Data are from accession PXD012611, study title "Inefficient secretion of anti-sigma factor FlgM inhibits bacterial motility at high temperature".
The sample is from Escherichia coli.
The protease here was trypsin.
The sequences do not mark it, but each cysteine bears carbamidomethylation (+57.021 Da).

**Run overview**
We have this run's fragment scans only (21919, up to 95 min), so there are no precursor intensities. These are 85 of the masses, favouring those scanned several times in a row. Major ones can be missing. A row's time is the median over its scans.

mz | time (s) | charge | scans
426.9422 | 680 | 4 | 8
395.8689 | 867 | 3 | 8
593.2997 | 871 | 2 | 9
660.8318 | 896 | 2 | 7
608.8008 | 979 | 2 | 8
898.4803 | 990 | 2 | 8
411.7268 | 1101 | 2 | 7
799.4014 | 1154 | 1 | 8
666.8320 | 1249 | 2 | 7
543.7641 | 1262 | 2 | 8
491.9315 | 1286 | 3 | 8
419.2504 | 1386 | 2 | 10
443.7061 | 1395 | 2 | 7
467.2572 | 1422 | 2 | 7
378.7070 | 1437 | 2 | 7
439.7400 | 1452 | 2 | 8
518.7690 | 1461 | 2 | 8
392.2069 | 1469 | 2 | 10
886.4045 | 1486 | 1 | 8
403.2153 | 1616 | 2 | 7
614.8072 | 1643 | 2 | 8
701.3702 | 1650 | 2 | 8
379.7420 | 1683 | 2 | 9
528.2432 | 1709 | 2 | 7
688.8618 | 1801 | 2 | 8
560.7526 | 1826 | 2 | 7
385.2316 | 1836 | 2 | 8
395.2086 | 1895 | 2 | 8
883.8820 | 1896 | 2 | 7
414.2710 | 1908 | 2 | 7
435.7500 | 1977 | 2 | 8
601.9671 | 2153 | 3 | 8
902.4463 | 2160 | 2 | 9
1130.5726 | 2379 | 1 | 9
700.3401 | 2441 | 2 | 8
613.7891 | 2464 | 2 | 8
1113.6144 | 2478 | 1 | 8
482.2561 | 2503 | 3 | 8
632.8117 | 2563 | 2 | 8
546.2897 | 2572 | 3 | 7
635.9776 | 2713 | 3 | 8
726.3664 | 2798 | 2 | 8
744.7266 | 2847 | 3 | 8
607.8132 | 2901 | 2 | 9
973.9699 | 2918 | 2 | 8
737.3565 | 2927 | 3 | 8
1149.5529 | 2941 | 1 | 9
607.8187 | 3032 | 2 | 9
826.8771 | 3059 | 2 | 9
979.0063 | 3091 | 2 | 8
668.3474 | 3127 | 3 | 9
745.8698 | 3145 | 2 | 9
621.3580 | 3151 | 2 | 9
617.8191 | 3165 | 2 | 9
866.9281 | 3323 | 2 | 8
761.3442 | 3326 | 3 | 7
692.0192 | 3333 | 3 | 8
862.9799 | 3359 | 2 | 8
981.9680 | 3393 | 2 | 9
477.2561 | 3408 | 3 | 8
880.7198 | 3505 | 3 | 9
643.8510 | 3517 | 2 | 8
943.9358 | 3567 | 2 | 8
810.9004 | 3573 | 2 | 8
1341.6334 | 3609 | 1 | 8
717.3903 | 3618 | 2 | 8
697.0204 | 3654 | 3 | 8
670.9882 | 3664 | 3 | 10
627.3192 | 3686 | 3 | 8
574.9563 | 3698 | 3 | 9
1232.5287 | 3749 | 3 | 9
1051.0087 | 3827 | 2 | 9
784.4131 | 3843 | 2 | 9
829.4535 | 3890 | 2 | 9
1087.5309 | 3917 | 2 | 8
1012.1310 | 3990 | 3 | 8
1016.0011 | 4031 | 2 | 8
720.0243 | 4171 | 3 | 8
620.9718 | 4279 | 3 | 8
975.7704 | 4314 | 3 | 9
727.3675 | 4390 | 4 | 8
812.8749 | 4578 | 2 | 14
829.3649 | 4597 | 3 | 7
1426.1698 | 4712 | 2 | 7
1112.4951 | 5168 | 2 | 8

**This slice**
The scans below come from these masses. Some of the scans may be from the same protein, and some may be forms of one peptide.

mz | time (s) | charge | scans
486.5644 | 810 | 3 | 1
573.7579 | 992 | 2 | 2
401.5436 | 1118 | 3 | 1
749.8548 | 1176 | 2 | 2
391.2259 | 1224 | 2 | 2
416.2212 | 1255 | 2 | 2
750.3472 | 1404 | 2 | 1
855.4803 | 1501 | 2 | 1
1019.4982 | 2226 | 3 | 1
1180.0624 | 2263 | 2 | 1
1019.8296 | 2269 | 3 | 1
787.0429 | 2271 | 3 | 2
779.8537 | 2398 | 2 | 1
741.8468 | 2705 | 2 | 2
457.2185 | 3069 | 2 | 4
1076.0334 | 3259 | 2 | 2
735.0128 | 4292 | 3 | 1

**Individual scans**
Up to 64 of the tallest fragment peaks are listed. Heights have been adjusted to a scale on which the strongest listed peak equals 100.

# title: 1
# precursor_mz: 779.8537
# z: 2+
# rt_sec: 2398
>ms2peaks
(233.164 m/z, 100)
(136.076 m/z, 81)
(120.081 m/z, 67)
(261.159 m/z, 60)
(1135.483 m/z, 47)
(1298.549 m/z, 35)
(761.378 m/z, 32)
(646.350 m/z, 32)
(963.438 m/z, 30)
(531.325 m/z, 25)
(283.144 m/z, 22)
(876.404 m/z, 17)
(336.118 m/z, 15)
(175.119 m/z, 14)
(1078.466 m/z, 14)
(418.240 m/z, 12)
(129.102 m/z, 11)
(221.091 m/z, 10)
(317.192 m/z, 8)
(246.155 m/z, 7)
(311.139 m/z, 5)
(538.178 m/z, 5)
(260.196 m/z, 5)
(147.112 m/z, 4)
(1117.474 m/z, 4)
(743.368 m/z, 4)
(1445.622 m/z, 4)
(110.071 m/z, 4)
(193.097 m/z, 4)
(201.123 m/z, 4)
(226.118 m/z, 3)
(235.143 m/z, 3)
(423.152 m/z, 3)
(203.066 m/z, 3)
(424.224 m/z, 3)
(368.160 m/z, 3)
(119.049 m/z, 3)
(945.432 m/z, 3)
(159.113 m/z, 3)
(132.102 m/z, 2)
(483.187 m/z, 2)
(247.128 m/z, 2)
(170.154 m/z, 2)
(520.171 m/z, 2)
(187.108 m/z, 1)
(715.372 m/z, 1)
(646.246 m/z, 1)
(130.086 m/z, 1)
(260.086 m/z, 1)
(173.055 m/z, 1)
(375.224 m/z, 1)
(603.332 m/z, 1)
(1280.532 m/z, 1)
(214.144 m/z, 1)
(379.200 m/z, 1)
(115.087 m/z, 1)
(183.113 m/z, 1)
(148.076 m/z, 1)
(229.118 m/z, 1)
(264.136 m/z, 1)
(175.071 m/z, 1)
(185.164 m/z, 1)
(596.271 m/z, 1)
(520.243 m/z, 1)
Match: IFYGDSDN(deam)DITAAR (0.99)
Peak identities: [(120.081, "F immonium"), (136.076, "Y immonium"), (173.055, "GD internal"), (175.071, "DS-CO internal"), (175.119, "y1"), (193.097, "YG-CO internal"), (201.123, "DI-CO internal"), (203.066, "DS internal"), (221.091, "YG internal"), (229.118, "DI internal"), (233.164, "a2"), (246.155, "y2"), (260.086, "GDS internal"), (261.159, "b2"), (283.144, "FY-CO internal"), (311.139, "FY internal"), (317.192, "y3"), (336.118, "YGD internal"), (368.160, "FYG internal"), (418.240, "y4"), (423.152, "YGDS internal"), (424.224, "b3"), (483.187, "FYGD internal"), (531.325, "y5"), (596.271, "b5"), (646.350, "y6"), (743.368, "y7-H2O"), (761.378, "y7"), (876.404, "y8"), (945.432, "y9-H2O"), (963.438, "y9"), (1078.466, "y10"), (1117.474, "y11-H2O"), (1135.483, "y11"), (1280.532, "y12-H2O"), (1298.549, "y12"), (1445.622, "y13")]

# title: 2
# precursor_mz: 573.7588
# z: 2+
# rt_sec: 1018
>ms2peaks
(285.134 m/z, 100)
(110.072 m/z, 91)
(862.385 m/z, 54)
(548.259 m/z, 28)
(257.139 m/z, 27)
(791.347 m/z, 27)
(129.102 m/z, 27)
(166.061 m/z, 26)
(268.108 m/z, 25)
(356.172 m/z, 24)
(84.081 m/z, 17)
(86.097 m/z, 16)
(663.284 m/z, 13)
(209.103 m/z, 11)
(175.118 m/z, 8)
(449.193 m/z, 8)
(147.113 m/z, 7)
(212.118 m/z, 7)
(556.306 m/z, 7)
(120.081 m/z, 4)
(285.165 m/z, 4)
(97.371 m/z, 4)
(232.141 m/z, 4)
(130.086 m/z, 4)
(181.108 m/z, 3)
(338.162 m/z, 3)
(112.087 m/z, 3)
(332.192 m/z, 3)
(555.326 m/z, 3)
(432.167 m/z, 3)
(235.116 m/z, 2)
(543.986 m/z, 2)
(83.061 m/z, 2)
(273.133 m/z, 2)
Match: FHAGAN(deam)VGCGR (0.99)
Peak identities: [(110.072, "H immonium"), (112.087, "R-NH3 immonium"), (120.081, "F immonium"), (175.118, "y1"), (181.108, "HA-CO internal"), (209.103, "HA internal"), (232.141, "y2"), (257.139, "a2"), (285.134, "b2"), (338.162, "b3-H2O"), (356.172, "b3"), (432.167, "y4-NH3"), (449.193, "y4"), (548.259, "y5"), (663.284, "y6"), (791.347, "y8"), (862.385, "y9")]

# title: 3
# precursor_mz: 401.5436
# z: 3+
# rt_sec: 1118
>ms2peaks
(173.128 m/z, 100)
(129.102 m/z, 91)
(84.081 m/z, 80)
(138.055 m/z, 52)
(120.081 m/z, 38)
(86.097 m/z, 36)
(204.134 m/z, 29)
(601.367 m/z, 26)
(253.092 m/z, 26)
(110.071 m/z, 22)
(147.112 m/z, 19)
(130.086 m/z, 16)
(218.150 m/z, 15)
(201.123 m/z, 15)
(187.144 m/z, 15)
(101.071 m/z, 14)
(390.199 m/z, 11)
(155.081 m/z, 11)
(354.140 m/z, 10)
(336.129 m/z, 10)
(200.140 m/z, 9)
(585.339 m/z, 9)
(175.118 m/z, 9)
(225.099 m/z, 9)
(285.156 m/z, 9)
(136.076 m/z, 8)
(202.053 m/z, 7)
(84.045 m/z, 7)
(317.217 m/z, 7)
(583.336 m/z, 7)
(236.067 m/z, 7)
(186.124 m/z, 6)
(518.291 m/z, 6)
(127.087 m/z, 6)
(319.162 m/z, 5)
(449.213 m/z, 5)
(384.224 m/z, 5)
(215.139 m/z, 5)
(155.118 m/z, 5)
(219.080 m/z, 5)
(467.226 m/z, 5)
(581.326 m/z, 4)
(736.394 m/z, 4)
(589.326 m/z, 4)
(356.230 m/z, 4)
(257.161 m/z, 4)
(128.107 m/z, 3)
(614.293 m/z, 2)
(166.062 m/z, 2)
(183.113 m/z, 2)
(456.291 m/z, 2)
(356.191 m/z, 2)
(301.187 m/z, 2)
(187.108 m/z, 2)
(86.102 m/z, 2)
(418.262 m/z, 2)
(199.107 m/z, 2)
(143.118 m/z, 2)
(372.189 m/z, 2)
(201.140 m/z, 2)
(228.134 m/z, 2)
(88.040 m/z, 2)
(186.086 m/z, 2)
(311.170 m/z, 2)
Match: DHTLFAKADGK (0.99)
Peak identities: [(84.081, "K-NH3 immonium"), (86.097, "L/I immonium"), (88.040, "a1"), (110.071, "H immonium"), (120.081, "F immonium"), (129.102, "y1-H2O"), (130.086, "y1-NH3"), (147.112, "y1"), (186.124, "y2-H2O"), (187.108, "y2-NH3"), (204.134, "y2"), (225.099, "a2"), (253.092, "b2"), (319.162, "y3"), (336.129, "b3-H2O"), (354.140, "b3"), (372.189, "y4-H2O"), (390.199, "y4"), (449.213, "b4-H2O"), (467.226, "b4"), (518.291, "y5"), (589.326, "y6"), (614.293, "b5"), (736.394, "y7")]

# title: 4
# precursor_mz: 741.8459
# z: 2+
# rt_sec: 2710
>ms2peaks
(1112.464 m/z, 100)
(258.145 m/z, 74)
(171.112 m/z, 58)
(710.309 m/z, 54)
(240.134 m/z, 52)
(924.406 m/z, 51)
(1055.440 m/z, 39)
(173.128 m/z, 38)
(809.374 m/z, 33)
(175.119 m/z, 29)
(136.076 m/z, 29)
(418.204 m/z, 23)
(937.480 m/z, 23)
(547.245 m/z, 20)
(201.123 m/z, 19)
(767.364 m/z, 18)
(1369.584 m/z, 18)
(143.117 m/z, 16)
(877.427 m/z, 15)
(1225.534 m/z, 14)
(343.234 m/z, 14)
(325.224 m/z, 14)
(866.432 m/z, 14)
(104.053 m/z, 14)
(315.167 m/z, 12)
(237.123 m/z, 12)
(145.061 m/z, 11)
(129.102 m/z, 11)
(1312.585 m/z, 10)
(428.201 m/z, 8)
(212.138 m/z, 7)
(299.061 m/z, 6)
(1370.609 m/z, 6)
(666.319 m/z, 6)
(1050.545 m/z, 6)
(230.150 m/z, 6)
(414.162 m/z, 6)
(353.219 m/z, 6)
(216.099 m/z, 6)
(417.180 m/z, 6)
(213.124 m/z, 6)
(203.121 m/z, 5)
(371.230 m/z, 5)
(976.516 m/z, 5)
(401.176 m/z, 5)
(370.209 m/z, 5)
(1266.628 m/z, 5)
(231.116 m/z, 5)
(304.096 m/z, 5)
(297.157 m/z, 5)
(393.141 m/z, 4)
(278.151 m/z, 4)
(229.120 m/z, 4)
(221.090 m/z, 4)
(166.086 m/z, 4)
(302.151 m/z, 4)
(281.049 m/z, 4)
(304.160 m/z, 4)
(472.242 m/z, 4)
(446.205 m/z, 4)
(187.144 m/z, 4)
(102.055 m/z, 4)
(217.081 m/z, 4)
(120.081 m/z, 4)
Match: IGSLGMDVYENER (0.99)
Peak identities: [(102.055, "E immonium"), (104.053, "M immonium"), (136.076, "Y immonium"), (143.117, "a2"), (145.061, "GS internal"), (171.112, "b2"), (173.128, "SL-CO internal"), (175.119, "y1"), (201.123, "SL internal"), (230.150, "a3"), (240.134, "b3-H2O"), (258.145, "b3"), (302.151, "LGM internal"), (304.096, "GMD internal"), (304.160, "y2"), (315.167, "GSLG internal"), (343.234, "a4"), (353.219, "b4-H2O"), (371.230, "b4"), (401.176, "y3-NH3"), (417.180, "LGMD internal"), (418.204, "y3"), (547.245, "y4"), (710.309, "y5"), (809.374, "y6"), (924.406, "y7"), (1055.440, "y8"), (1112.464, "y9"), (1225.534, "y10"), (1312.585, "y11"), (1369.584, "y12")]

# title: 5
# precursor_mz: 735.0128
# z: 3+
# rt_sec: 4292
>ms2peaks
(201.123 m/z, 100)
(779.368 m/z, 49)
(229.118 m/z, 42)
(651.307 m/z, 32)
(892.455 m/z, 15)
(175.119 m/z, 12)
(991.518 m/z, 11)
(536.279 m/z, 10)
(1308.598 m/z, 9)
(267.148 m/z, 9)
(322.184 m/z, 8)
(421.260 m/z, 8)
Match: DLFFEDKSN(deam)DVIQDDVFR (0.80); or DLFFEDKSNDVIQDDVFR picked at isotope +1 (0.10)
A deamidated peptide is hard to tell from a heavier isotope of the unmodified one.
Peak identities (best match): [(175.119, "y1"), (201.123, "a2"), (229.118, "b2"), (322.184, "y2"), (421.260, "y3"), (536.279, "y4"), (651.307, "y5"), (779.368, "y6"), (892.455, "y7"), (991.518, "y8"), (1308.598, "y11")]

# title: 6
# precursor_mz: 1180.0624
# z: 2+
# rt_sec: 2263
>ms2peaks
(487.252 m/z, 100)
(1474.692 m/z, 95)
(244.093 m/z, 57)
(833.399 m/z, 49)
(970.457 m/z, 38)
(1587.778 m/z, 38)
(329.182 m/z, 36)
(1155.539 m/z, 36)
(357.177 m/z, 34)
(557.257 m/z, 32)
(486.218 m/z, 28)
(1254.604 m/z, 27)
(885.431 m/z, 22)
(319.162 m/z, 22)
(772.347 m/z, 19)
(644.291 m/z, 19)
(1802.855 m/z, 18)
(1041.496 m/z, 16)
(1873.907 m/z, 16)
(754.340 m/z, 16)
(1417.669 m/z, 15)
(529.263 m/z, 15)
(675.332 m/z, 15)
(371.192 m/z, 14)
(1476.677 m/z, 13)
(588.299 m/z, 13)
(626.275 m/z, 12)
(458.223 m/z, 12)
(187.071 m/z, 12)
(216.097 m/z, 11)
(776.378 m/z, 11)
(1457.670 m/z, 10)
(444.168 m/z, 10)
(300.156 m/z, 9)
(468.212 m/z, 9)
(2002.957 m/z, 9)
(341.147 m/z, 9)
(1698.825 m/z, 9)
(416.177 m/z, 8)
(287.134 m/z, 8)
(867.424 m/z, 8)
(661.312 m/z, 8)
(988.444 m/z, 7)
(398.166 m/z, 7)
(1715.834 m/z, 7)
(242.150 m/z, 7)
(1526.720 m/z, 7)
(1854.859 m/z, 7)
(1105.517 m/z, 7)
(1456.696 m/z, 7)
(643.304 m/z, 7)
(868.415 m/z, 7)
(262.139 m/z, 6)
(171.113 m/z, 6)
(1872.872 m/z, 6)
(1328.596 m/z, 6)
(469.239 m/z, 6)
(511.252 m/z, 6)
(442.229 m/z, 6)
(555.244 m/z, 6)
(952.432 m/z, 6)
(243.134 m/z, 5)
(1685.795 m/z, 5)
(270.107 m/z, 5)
Match: DAGIEASQIGYVNAHGTSTPAGDK (0.99)
Peak identities: [(171.113, "GI internal"), (187.071, "b2"), (216.097, "a3"), (243.134, "IE internal"), (244.093, "b3"), (262.139, "y2"), (287.134, "ASQ internal"), (300.156, "GIE internal"), (319.162, "y3"), (329.182, "a4"), (341.147, "PAGD internal"), (357.177, "b4"), (416.177, "EASQ internal"), (458.223, "a5"), (468.212, "b5-H2O"), (469.239, "y5-H2O"), (486.218, "b5"), (487.252, "y5"), (557.257, "b6"), (588.299, "y6"), (626.275, "b7-H2O"), (644.291, "b7"), (675.332, "y7"), (754.340, "b8-H2O"), (772.347, "b8"), (776.378, "y8"), (833.399, "y9"), (867.424, "b9-H2O"), (885.431, "b9"), (970.457, "y10"), (1041.496, "y11"), (1105.517, "b11"), (1155.539, "y12"), (1254.604, "y13"), (1417.669, "y14"), (1457.670, "y15-NH3"), (1474.692, "y15"), (1526.720, "b15"), (1587.778, "y16"), (1715.834, "y17"), (1802.855, "y18"), (1854.859, "b19-H2O"), (1872.872, "b19"), (1873.907, "y19"), (2002.957, "y20")]
Likely co-fragmented peptide: LQEASGGELQYDPKVYDEYR [z=2] - b2 242.150, b3 371.192, b4 442.229, b5 529.263, b7 643.304

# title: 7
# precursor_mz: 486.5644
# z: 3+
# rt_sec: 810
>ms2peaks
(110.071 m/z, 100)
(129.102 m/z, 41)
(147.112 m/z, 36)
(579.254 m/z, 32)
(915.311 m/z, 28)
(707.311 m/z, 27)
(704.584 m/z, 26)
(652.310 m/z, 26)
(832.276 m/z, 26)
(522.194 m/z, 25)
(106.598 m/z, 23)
Match: QHSDALVQSQGCK (0.90)
Peak identities: [(110.071, "H immonium"), (129.102, "y1-H2O"), (147.112, "y1"), (522.194, "b5-NH3"), (579.254, "y5"), (652.310, "b6"), (707.311, "y6")]

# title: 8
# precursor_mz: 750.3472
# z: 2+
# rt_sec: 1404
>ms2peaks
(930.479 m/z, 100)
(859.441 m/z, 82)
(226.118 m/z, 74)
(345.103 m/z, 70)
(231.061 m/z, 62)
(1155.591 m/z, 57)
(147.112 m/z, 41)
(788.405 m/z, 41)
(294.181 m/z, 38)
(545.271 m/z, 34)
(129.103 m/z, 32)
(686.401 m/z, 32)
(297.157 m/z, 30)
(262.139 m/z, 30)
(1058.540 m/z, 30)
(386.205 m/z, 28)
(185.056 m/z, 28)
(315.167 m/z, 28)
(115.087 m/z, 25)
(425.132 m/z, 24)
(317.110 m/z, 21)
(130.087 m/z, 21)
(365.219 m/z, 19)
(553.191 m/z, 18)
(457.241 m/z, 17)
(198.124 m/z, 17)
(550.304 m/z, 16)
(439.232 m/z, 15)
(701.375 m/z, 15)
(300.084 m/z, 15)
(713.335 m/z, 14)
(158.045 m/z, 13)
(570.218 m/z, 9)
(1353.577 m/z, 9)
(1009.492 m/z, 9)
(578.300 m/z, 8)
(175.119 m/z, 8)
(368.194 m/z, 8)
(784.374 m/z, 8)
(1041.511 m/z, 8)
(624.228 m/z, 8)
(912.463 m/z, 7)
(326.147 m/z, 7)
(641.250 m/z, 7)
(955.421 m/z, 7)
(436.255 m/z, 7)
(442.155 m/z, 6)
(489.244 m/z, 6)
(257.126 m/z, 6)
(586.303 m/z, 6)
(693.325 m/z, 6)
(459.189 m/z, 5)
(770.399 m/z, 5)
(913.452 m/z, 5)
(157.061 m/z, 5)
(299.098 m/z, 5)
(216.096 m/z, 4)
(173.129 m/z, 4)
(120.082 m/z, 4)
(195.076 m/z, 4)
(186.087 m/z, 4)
Match: N(deam)DNPQAASRPWDK (0.70); or NDN(deam)PQAASRPWDK (0.05)
Same sequence; the site is what is uncertain.
Peak identities (best match): [(129.103, "y1-H2O"), (130.087, "y1-NH3"), (147.112, "y1"), (198.124, "PQ-CO internal"), (226.118, "PQ internal"), (231.061, "b2"), (262.139, "y2"), (297.157, "PQA internal"), (317.110, "a3"), (345.103, "b3"), (368.194, "PQAA internal"), (425.132, "b4-NH3"), (442.155, "b4"), (545.271, "y4"), (553.191, "b5-NH3"), (570.218, "b5"), (578.300, "y10²⁺"), (624.228, "b6-NH3"), (641.250, "b6"), (701.375, "y5"), (770.399, "y6-H2O"), (788.405, "y6"), (859.441, "y7"), (912.463, "y8-H2O"), (913.452, "y8-NH3"), (930.479, "y8"), (955.421, "b9"), (1041.511, "y9-NH3"), (1058.540, "y9"), (1155.591, "y10"), (1353.577, "b12")]

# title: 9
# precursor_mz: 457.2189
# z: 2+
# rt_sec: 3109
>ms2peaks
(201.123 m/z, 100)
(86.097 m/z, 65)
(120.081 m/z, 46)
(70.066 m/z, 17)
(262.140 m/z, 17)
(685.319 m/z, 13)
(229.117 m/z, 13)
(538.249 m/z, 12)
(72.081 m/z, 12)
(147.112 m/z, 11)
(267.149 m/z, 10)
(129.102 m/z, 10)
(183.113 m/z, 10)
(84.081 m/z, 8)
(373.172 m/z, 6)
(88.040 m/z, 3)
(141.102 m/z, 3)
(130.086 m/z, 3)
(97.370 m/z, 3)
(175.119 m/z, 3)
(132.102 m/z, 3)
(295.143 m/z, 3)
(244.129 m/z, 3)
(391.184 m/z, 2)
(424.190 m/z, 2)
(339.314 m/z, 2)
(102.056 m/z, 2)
Match: DLFFEDK (0.99)
Peak identities: [(84.081, "K-NH3 immonium"), (86.097, "L/I immonium"), (88.040, "a1"), (102.056, "E immonium"), (120.081, "F immonium"), (129.102, "y1-H2O"), (130.086, "y1-NH3"), (147.112, "y1"), (201.123, "a2"), (229.117, "b2"), (244.129, "y2-H2O"), (262.140, "y2"), (267.149, "FF-CO internal"), (295.143, "FF internal"), (373.172, "y3-H2O"), (391.184, "y3"), (538.249, "y4"), (685.319, "y5")]

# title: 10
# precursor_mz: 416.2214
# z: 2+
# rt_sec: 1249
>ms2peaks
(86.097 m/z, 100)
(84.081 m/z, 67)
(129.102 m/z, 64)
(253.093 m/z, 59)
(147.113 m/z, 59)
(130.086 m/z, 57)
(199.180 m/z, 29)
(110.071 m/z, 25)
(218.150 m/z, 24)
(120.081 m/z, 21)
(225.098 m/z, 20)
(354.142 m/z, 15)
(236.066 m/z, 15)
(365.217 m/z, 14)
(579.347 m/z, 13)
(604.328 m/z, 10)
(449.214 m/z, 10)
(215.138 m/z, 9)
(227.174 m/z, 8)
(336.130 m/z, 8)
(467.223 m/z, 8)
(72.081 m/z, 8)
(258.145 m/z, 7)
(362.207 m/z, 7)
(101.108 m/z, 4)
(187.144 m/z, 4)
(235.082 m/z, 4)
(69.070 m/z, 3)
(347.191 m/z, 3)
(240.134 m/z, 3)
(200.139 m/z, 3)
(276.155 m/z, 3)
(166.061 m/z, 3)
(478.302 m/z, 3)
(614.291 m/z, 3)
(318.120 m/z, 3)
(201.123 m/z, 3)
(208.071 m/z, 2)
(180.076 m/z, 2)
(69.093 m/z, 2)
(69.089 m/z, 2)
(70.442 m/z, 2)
Compared with scan 3, this peptide measures about 371.18 Da lighter. Recurring here: that scan's b2, b3, b4, b5 and y1. Shifted by that mass: scan 3's y6 to 218.150 (y2 here), y7 to 365.217 (y3 here).
Match: DHTLFAK (0.99)
Peak identities: [(84.081, "K-NH3 immonium"), (86.097, "L/I immonium"), (101.108, "K immonium"), (110.071, "H immonium"), (120.081, "F immonium"), (129.102, "y1-H2O"), (130.086, "y1-NH3"), (147.113, "y1"), (187.144, "TL-CO internal"), (200.139, "y2-H2O"), (201.123, "y2-NH3"), (215.138, "TL internal"), (218.150, "y2"), (225.098, "a2"), (235.082, "b2-H2O"), (253.093, "b2"), (336.130, "b3-H2O"), (354.142, "b3"), (362.207, "TLF internal"), (365.217, "y3"), (449.214, "b4-H2O"), (467.223, "b4"), (478.302, "y4"), (579.347, "y5"), (614.291, "b5")]

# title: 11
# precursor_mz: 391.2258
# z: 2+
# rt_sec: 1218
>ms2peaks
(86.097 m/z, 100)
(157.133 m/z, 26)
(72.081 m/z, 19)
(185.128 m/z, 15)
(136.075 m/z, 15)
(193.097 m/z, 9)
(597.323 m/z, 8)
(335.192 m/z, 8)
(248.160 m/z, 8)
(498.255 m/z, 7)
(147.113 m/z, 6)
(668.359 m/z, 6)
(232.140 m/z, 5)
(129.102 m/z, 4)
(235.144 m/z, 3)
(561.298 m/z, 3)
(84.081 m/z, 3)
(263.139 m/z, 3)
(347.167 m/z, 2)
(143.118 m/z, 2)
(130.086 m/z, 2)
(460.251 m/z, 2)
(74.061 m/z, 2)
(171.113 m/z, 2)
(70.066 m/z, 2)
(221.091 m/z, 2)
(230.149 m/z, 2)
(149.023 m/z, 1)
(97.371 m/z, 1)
Match: LAVYSTK (0.99)
Peak identities: [(72.081, "V immonium"), (74.061, "T immonium"), (84.081, "K-NH3 immonium"), (86.097, "L/I immonium"), (129.102, "y1-H2O"), (130.086, "y1-NH3"), (136.075, "Y immonium"), (143.118, "AV-CO internal"), (147.113, "y1"), (157.133, "a2"), (171.113, "AV internal"), (185.128, "b2"), (230.149, "y2-H2O"), (235.144, "VY-CO internal"), (248.160, "y2"), (263.139, "VY internal"), (335.192, "y3"), (498.255, "y4"), (597.323, "y5"), (668.359, "y6")]

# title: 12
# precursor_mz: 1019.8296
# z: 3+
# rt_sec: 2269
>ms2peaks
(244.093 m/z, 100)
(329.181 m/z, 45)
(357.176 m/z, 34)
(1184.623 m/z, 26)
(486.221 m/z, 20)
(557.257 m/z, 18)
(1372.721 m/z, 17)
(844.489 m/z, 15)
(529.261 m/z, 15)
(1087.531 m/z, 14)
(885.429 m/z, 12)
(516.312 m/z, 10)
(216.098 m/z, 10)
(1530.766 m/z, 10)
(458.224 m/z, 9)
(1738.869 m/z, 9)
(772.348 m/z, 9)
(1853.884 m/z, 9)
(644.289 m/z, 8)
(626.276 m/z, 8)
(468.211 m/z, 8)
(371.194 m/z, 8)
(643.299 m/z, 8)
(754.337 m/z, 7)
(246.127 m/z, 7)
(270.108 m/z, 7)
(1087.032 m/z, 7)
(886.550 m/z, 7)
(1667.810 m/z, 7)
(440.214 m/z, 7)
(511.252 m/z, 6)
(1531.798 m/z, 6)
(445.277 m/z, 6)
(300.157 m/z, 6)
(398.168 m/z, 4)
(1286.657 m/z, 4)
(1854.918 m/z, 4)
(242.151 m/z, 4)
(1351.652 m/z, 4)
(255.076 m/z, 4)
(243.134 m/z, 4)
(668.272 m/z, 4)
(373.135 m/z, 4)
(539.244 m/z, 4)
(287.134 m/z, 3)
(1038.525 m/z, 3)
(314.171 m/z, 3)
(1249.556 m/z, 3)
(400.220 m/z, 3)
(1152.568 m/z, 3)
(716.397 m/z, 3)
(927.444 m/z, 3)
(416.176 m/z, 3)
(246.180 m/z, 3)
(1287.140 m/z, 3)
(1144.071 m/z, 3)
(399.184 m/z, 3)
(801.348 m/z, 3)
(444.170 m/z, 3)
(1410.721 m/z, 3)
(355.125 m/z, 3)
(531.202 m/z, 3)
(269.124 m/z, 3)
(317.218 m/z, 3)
Against scan 6, the neutral mass is about 698.36 Da heavier. The peaks in common include that scan's b3, b4, b5, b6, b7, b8 and b9. Moved by the same mass: that scan's y12 to 1853.884 (y19 here).
Match: DAGIEASQIGYVN(deam)AHGTSTPAGDKAEAQAVK (0.98)
Peak identities: [(216.098, "a3"), (242.151, "QI internal"), (243.134, "IE internal"), (244.093, "b3"), (246.180, "y2"), (269.124, "ASQ-H2O internal"), (287.134, "ASQ internal"), (300.157, "GIE internal"), (314.171, "y6-H2O²⁺"), (317.218, "y3"), (329.181, "a4"), (357.176, "b4"), (371.194, "AGIE internal"), (400.220, "ASQI internal"), (416.176, "EASQ internal"), (445.277, "y4"), (458.224, "a5"), (468.211, "b5-H2O"), (486.221, "b5"), (516.312, "y5"), (529.261, "a6"), (539.244, "b6-H2O"), (557.257, "b6"), (626.276, "b7-H2O"), (644.289, "b7"), (716.397, "y7"), (754.337, "b8-H2O"), (772.348, "b8"), (844.489, "y8"), (885.429, "b9"), (927.444, "y19²⁺"), (1087.032, "y22²⁺"), (1087.531, "y22²⁺ 13C"), (1184.623, "y12"), (1372.721, "y14"), (1530.766, "y16"), (1667.810, "y17"), (1738.869, "y18"), (1853.884, "y19")]

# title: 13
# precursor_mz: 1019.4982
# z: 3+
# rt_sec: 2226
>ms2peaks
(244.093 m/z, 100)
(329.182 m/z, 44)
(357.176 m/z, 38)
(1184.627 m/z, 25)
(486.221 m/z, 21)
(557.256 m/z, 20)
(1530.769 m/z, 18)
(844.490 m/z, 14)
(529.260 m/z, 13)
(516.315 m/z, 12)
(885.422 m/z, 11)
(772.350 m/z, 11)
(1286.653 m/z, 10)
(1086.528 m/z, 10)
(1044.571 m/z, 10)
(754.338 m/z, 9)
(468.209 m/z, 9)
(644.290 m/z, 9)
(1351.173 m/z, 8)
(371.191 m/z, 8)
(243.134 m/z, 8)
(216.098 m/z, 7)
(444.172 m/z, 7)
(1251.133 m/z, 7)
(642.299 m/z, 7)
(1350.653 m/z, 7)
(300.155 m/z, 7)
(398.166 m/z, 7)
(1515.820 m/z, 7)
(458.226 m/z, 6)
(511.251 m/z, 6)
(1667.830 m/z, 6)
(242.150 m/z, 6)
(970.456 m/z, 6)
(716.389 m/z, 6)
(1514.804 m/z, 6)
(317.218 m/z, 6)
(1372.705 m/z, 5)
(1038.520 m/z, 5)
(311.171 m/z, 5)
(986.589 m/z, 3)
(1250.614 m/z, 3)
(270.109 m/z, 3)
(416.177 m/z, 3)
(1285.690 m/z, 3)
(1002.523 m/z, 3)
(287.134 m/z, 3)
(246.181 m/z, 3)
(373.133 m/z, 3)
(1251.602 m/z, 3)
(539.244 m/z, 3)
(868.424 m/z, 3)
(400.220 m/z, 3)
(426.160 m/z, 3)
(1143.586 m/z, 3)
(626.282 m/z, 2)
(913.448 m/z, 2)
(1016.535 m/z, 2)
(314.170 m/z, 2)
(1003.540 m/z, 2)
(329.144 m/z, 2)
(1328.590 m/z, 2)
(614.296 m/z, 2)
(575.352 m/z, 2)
Against scan 12, this peptide measures about 0.99 Da lighter. The peaks in common include that scan's y3, y5, y7, y8, y12, y14, y16 and y17. Moved by the same mass, divided by the ion's charge: scan 12's y22²⁺ to 1086.528.
Match: DAGIEASQIGYVNAHGTSTPAGDKAEAQAVK (0.99)
Peak identities: [(216.098, "a3"), (242.150, "QI internal"), (243.134, "IE internal"), (244.093, "b3"), (246.181, "y2"), (287.134, "ASQ internal"), (300.155, "GIE internal"), (314.170, "y6-H2O²⁺"), (317.218, "y3"), (329.144, "EAQ internal"), (329.182, "a4"), (357.176, "b4"), (371.191, "AGIE internal"), (400.220, "ASQI internal"), (416.177, "EASQ internal"), (458.226, "a5"), (468.209, "b5-H2O"), (486.221, "b5"), (516.315, "y5"), (529.260, "a6"), (539.244, "b6-H2O"), (557.256, "b6"), (626.282, "b7-H2O"), (644.290, "b7"), (716.389, "y7"), (754.338, "b8-H2O"), (772.350, "b8"), (844.490, "y8"), (885.422, "b9"), (1016.535, "y10"), (1086.528, "y22²⁺"), (1184.627, "y12"), (1250.614, "y25²⁺"), (1285.690, "y13"), (1350.653, "y27²⁺"), (1372.705, "y14"), (1530.769, "y16"), (1667.830, "y17")]

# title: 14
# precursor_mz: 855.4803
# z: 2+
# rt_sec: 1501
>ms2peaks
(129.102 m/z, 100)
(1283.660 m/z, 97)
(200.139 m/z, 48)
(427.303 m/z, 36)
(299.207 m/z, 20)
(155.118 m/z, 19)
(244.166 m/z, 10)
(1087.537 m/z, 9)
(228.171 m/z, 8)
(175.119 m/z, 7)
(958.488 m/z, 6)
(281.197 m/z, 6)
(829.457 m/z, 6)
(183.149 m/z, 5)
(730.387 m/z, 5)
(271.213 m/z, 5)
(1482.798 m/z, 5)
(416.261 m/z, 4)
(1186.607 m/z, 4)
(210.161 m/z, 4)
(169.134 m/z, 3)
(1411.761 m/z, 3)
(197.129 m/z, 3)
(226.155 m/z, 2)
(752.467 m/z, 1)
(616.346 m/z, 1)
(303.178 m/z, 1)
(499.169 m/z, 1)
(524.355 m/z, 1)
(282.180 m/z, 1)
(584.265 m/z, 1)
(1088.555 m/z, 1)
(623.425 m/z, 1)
Match: KVAKPVEEVNAEIQR (0.99)
Peak identities: [(169.134, "PV-CO internal"), (175.119, "y1"), (197.129, "PV internal"), (200.139, "AK internal"), (210.161, "b2-H2O"), (226.155, "KP internal"), (228.171, "b2"), (271.213, "a3"), (281.197, "b3-H2O"), (282.180, "b3-NH3"), (299.207, "b3"), (303.178, "y2"), (416.261, "y3"), (427.303, "b4"), (524.355, "b5"), (616.346, "y5"), (623.425, "b6"), (730.387, "y6"), (752.467, "b7"), (829.457, "y7"), (958.488, "y8"), (1087.537, "y9"), (1186.607, "y10"), (1283.660, "y11"), (1411.761, "y12"), (1482.798, "y13")]

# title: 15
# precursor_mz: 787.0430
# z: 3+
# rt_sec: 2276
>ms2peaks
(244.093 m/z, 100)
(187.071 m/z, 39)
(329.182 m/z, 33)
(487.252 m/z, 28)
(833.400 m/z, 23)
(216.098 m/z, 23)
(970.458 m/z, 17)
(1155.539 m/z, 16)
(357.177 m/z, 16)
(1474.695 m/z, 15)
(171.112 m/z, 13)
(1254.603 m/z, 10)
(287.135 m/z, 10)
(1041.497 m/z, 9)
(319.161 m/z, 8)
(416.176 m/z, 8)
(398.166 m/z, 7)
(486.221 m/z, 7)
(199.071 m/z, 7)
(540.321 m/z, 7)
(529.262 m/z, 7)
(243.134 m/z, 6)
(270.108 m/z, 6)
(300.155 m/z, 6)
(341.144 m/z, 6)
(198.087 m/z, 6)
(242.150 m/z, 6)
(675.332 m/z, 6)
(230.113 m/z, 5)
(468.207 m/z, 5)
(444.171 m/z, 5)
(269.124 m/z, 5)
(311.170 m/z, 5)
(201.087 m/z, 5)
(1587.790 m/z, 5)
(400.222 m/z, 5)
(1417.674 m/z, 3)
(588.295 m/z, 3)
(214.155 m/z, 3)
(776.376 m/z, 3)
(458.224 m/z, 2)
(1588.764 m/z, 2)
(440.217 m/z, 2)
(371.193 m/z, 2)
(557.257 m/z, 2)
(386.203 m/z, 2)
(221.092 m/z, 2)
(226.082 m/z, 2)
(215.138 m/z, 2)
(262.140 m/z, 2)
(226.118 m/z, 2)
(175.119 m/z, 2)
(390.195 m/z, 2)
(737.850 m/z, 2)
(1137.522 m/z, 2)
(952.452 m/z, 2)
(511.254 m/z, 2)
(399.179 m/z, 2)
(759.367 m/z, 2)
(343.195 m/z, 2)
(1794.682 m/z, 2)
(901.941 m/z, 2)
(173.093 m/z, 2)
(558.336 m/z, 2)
Same neutral mass as scan 6, in a different charge state and at about the same time. Recurring here: scan 6's y9, y10, y11, y12, y13, y14, y15 and y16.
Match: DAGIEASQIGYVNAHGTSTPAGDK (0.99)
Peak identities: [(171.112, "GI internal"), (173.093, "EA-CO internal"), (187.071, "b2"), (201.087, "EA internal"), (214.155, "QI-CO internal"), (215.138, "IE-CO internal"), (216.098, "a3"), (221.092, "GY internal"), (226.082, "b3-H2O"), (226.118, "PAG internal"), (242.150, "QI internal"), (243.134, "IE internal"), (244.093, "b3"), (262.140, "y2"), (269.124, "ASQ-H2O internal"), (287.135, "ASQ internal"), (300.155, "GIE internal"), (319.161, "y3"), (329.182, "a4"), (341.144, "PAGD internal"), (357.177, "b4"), (371.193, "AGIE internal"), (386.203, "SQIG internal"), (390.195, "y4"), (400.222, "ASQI internal"), (416.176, "EASQ internal"), (458.224, "a5"), (468.207, "b5-H2O"), (486.221, "b5"), (487.252, "y5"), (529.262, "a6"), (557.257, "b6"), (588.295, "y6"), (675.332, "y7"), (737.850, "y15²⁺"), (776.376, "y8"), (833.400, "y9"), (901.941, "y18²⁺"), (952.452, "y10-H2O"), (970.458, "y10"), (1041.497, "y11"), (1137.522, "y12-H2O"), (1155.539, "y12"), (1254.603, "y13"), (1417.674, "y14"), (1474.695, "y15"), (1587.790, "y16")]

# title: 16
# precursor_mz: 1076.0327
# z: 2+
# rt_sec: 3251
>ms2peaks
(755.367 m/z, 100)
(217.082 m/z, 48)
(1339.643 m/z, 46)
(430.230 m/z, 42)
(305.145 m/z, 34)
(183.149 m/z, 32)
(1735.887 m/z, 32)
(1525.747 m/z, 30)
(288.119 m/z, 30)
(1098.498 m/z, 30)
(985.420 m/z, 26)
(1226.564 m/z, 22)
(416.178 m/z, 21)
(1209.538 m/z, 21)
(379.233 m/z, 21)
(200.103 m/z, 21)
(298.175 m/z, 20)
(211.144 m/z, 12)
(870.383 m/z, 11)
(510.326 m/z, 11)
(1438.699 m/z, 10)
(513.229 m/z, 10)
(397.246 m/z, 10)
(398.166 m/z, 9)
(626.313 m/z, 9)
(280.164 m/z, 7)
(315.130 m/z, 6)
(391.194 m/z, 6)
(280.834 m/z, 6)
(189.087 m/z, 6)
Match: TN(deam)AQPISVIQIDDPNNPGEK (0.95)
Peak identities: [(183.149, "PI-CO internal"), (189.087, "a2"), (200.103, "AQ internal"), (211.144, "PI internal"), (217.082, "b2"), (280.164, "PIS-H2O internal"), (288.119, "b3"), (298.175, "PIS internal"), (315.130, "N(deam)AQ internal"), (397.246, "PISV internal"), (398.166, "b4-H2O"), (416.178, "b4"), (430.230, "y4"), (510.326, "PISVI internal"), (513.229, "b5"), (626.313, "b6"), (755.367, "y7"), (870.383, "y8"), (985.420, "y9"), (1098.498, "y10"), (1209.538, "y11-NH3"), (1226.564, "y11"), (1339.643, "y12"), (1438.699, "y13"), (1525.747, "y14"), (1735.887, "y16")]

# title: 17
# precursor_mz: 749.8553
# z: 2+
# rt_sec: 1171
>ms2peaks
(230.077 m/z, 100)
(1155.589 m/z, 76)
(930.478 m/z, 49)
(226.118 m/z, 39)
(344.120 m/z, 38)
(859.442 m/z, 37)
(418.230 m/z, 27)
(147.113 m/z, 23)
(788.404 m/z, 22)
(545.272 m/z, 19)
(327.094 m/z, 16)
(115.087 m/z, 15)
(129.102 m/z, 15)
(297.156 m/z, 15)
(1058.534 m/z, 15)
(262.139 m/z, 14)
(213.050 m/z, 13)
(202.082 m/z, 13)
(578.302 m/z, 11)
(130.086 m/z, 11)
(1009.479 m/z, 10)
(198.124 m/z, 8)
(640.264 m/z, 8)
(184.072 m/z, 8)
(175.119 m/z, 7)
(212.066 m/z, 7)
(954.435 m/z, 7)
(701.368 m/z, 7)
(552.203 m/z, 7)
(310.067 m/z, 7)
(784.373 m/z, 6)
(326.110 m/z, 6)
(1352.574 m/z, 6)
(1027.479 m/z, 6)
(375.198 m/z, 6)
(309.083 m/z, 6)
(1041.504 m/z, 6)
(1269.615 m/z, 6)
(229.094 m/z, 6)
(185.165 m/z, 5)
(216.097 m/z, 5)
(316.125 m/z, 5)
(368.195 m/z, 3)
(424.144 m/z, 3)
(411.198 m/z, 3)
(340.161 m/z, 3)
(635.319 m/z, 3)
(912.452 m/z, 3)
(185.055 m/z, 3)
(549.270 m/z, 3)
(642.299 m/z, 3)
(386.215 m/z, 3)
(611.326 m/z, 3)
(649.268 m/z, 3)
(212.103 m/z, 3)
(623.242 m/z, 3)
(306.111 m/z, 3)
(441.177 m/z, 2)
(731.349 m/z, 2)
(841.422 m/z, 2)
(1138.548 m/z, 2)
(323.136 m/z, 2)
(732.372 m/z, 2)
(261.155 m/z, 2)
Match: NDNPQAASRPWDK (0.99)
Peak identities: [(129.102, "y1-H2O"), (130.086, "y1-NH3"), (147.113, "y1"), (198.124, "PQ-CO internal"), (202.082, "a2"), (212.066, "b2-H2O"), (212.103, "NP internal"), (213.050, "b2-NH3"), (226.118, "PQ internal"), (230.077, "b2"), (262.139, "y2"), (297.156, "PQA internal"), (316.125, "a3"), (326.110, "b3-H2O"), (327.094, "b3-NH3"), (340.161, "NPQ internal"), (344.120, "b3"), (368.195, "PQAA internal"), (386.215, "AASR internal"), (411.198, "NPQA internal"), (424.144, "b4-NH3"), (441.177, "b4"), (545.272, "y4"), (552.203, "b5-NH3"), (578.302, "y10²⁺"), (611.326, "PQAASR internal"), (623.242, "b6-NH3"), (635.319, "y11²⁺"), (640.264, "b6"), (701.368, "y5"), (788.404, "y6"), (841.422, "y7-H2O"), (859.442, "y7"), (930.478, "y8"), (954.435, "b9"), (1041.504, "y9-NH3"), (1058.534, "y9"), (1155.589, "y10")]

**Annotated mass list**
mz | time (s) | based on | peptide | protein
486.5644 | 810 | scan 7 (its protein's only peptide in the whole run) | QHSDALVQSQGCK | ydcI (rests on one peptide)
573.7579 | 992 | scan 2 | FHAGAN(deam)VGCGR | rpmA
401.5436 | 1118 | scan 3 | DHTLFAKADGK | rpmA
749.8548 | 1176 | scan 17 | NDNPQAASRPWDK | fabF
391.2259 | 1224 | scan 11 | LAVYSTK | ldhA
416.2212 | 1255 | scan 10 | DHTLFAK | rpmA
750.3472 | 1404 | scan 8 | N(deam)DNPQAASRPWDK (uncertain) | fabF, if the peptide is right
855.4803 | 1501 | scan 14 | KVAKPVEEVNAEIQR | def
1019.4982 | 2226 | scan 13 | DAGIEASQIGYVNAHGTSTPAGDKAEAQAVK | fabF
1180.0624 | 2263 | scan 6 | DAGIEASQIGYVNAHGTSTPAGDK | fabF
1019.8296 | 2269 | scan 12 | DAGIEASQIGYVN(deam)AHGTSTPAGDKAEAQAVK | fabF
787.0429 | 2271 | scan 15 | DAGIEASQIGYVNAHGTSTPAGDK | fabF
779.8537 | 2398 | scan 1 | IFYGDSDN(deam)DITAAR | aphA
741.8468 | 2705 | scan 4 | IGSLGMDVYENER | ldhA
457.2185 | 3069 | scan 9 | DLFFEDK | ldhA
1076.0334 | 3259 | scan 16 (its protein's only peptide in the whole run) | TN(deam)AQPISVIQIDDPNNPGEK | yebY (rests on one peptide)
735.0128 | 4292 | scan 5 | DLFFEDKSN(deam)DVIQDDVFR (uncertain) | ldhA

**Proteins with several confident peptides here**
- Scans 2, 3 and 10: 3 peptides of Large ribosomal subunit protein bL27 (rpmA, P0A7M0). These scans cover residues 45-66 of its 85 residues.
- Scans 4, 5, 9 and 11: 4 peptides of D-lactate dehydrogenase (ldhA, P52643). These scans cover residues 3-9 and 252-282 of its 329 residues.
- Scans 6, 12, 13, 15 and 17: 3 peptides of 3-oxoacyl-[acyl-carrier-protein] synthase 2 (fabF, P0AAI7). These scans cover residues 213-225 and 290-320 of its 413 residues. Scan 8 may belong here too.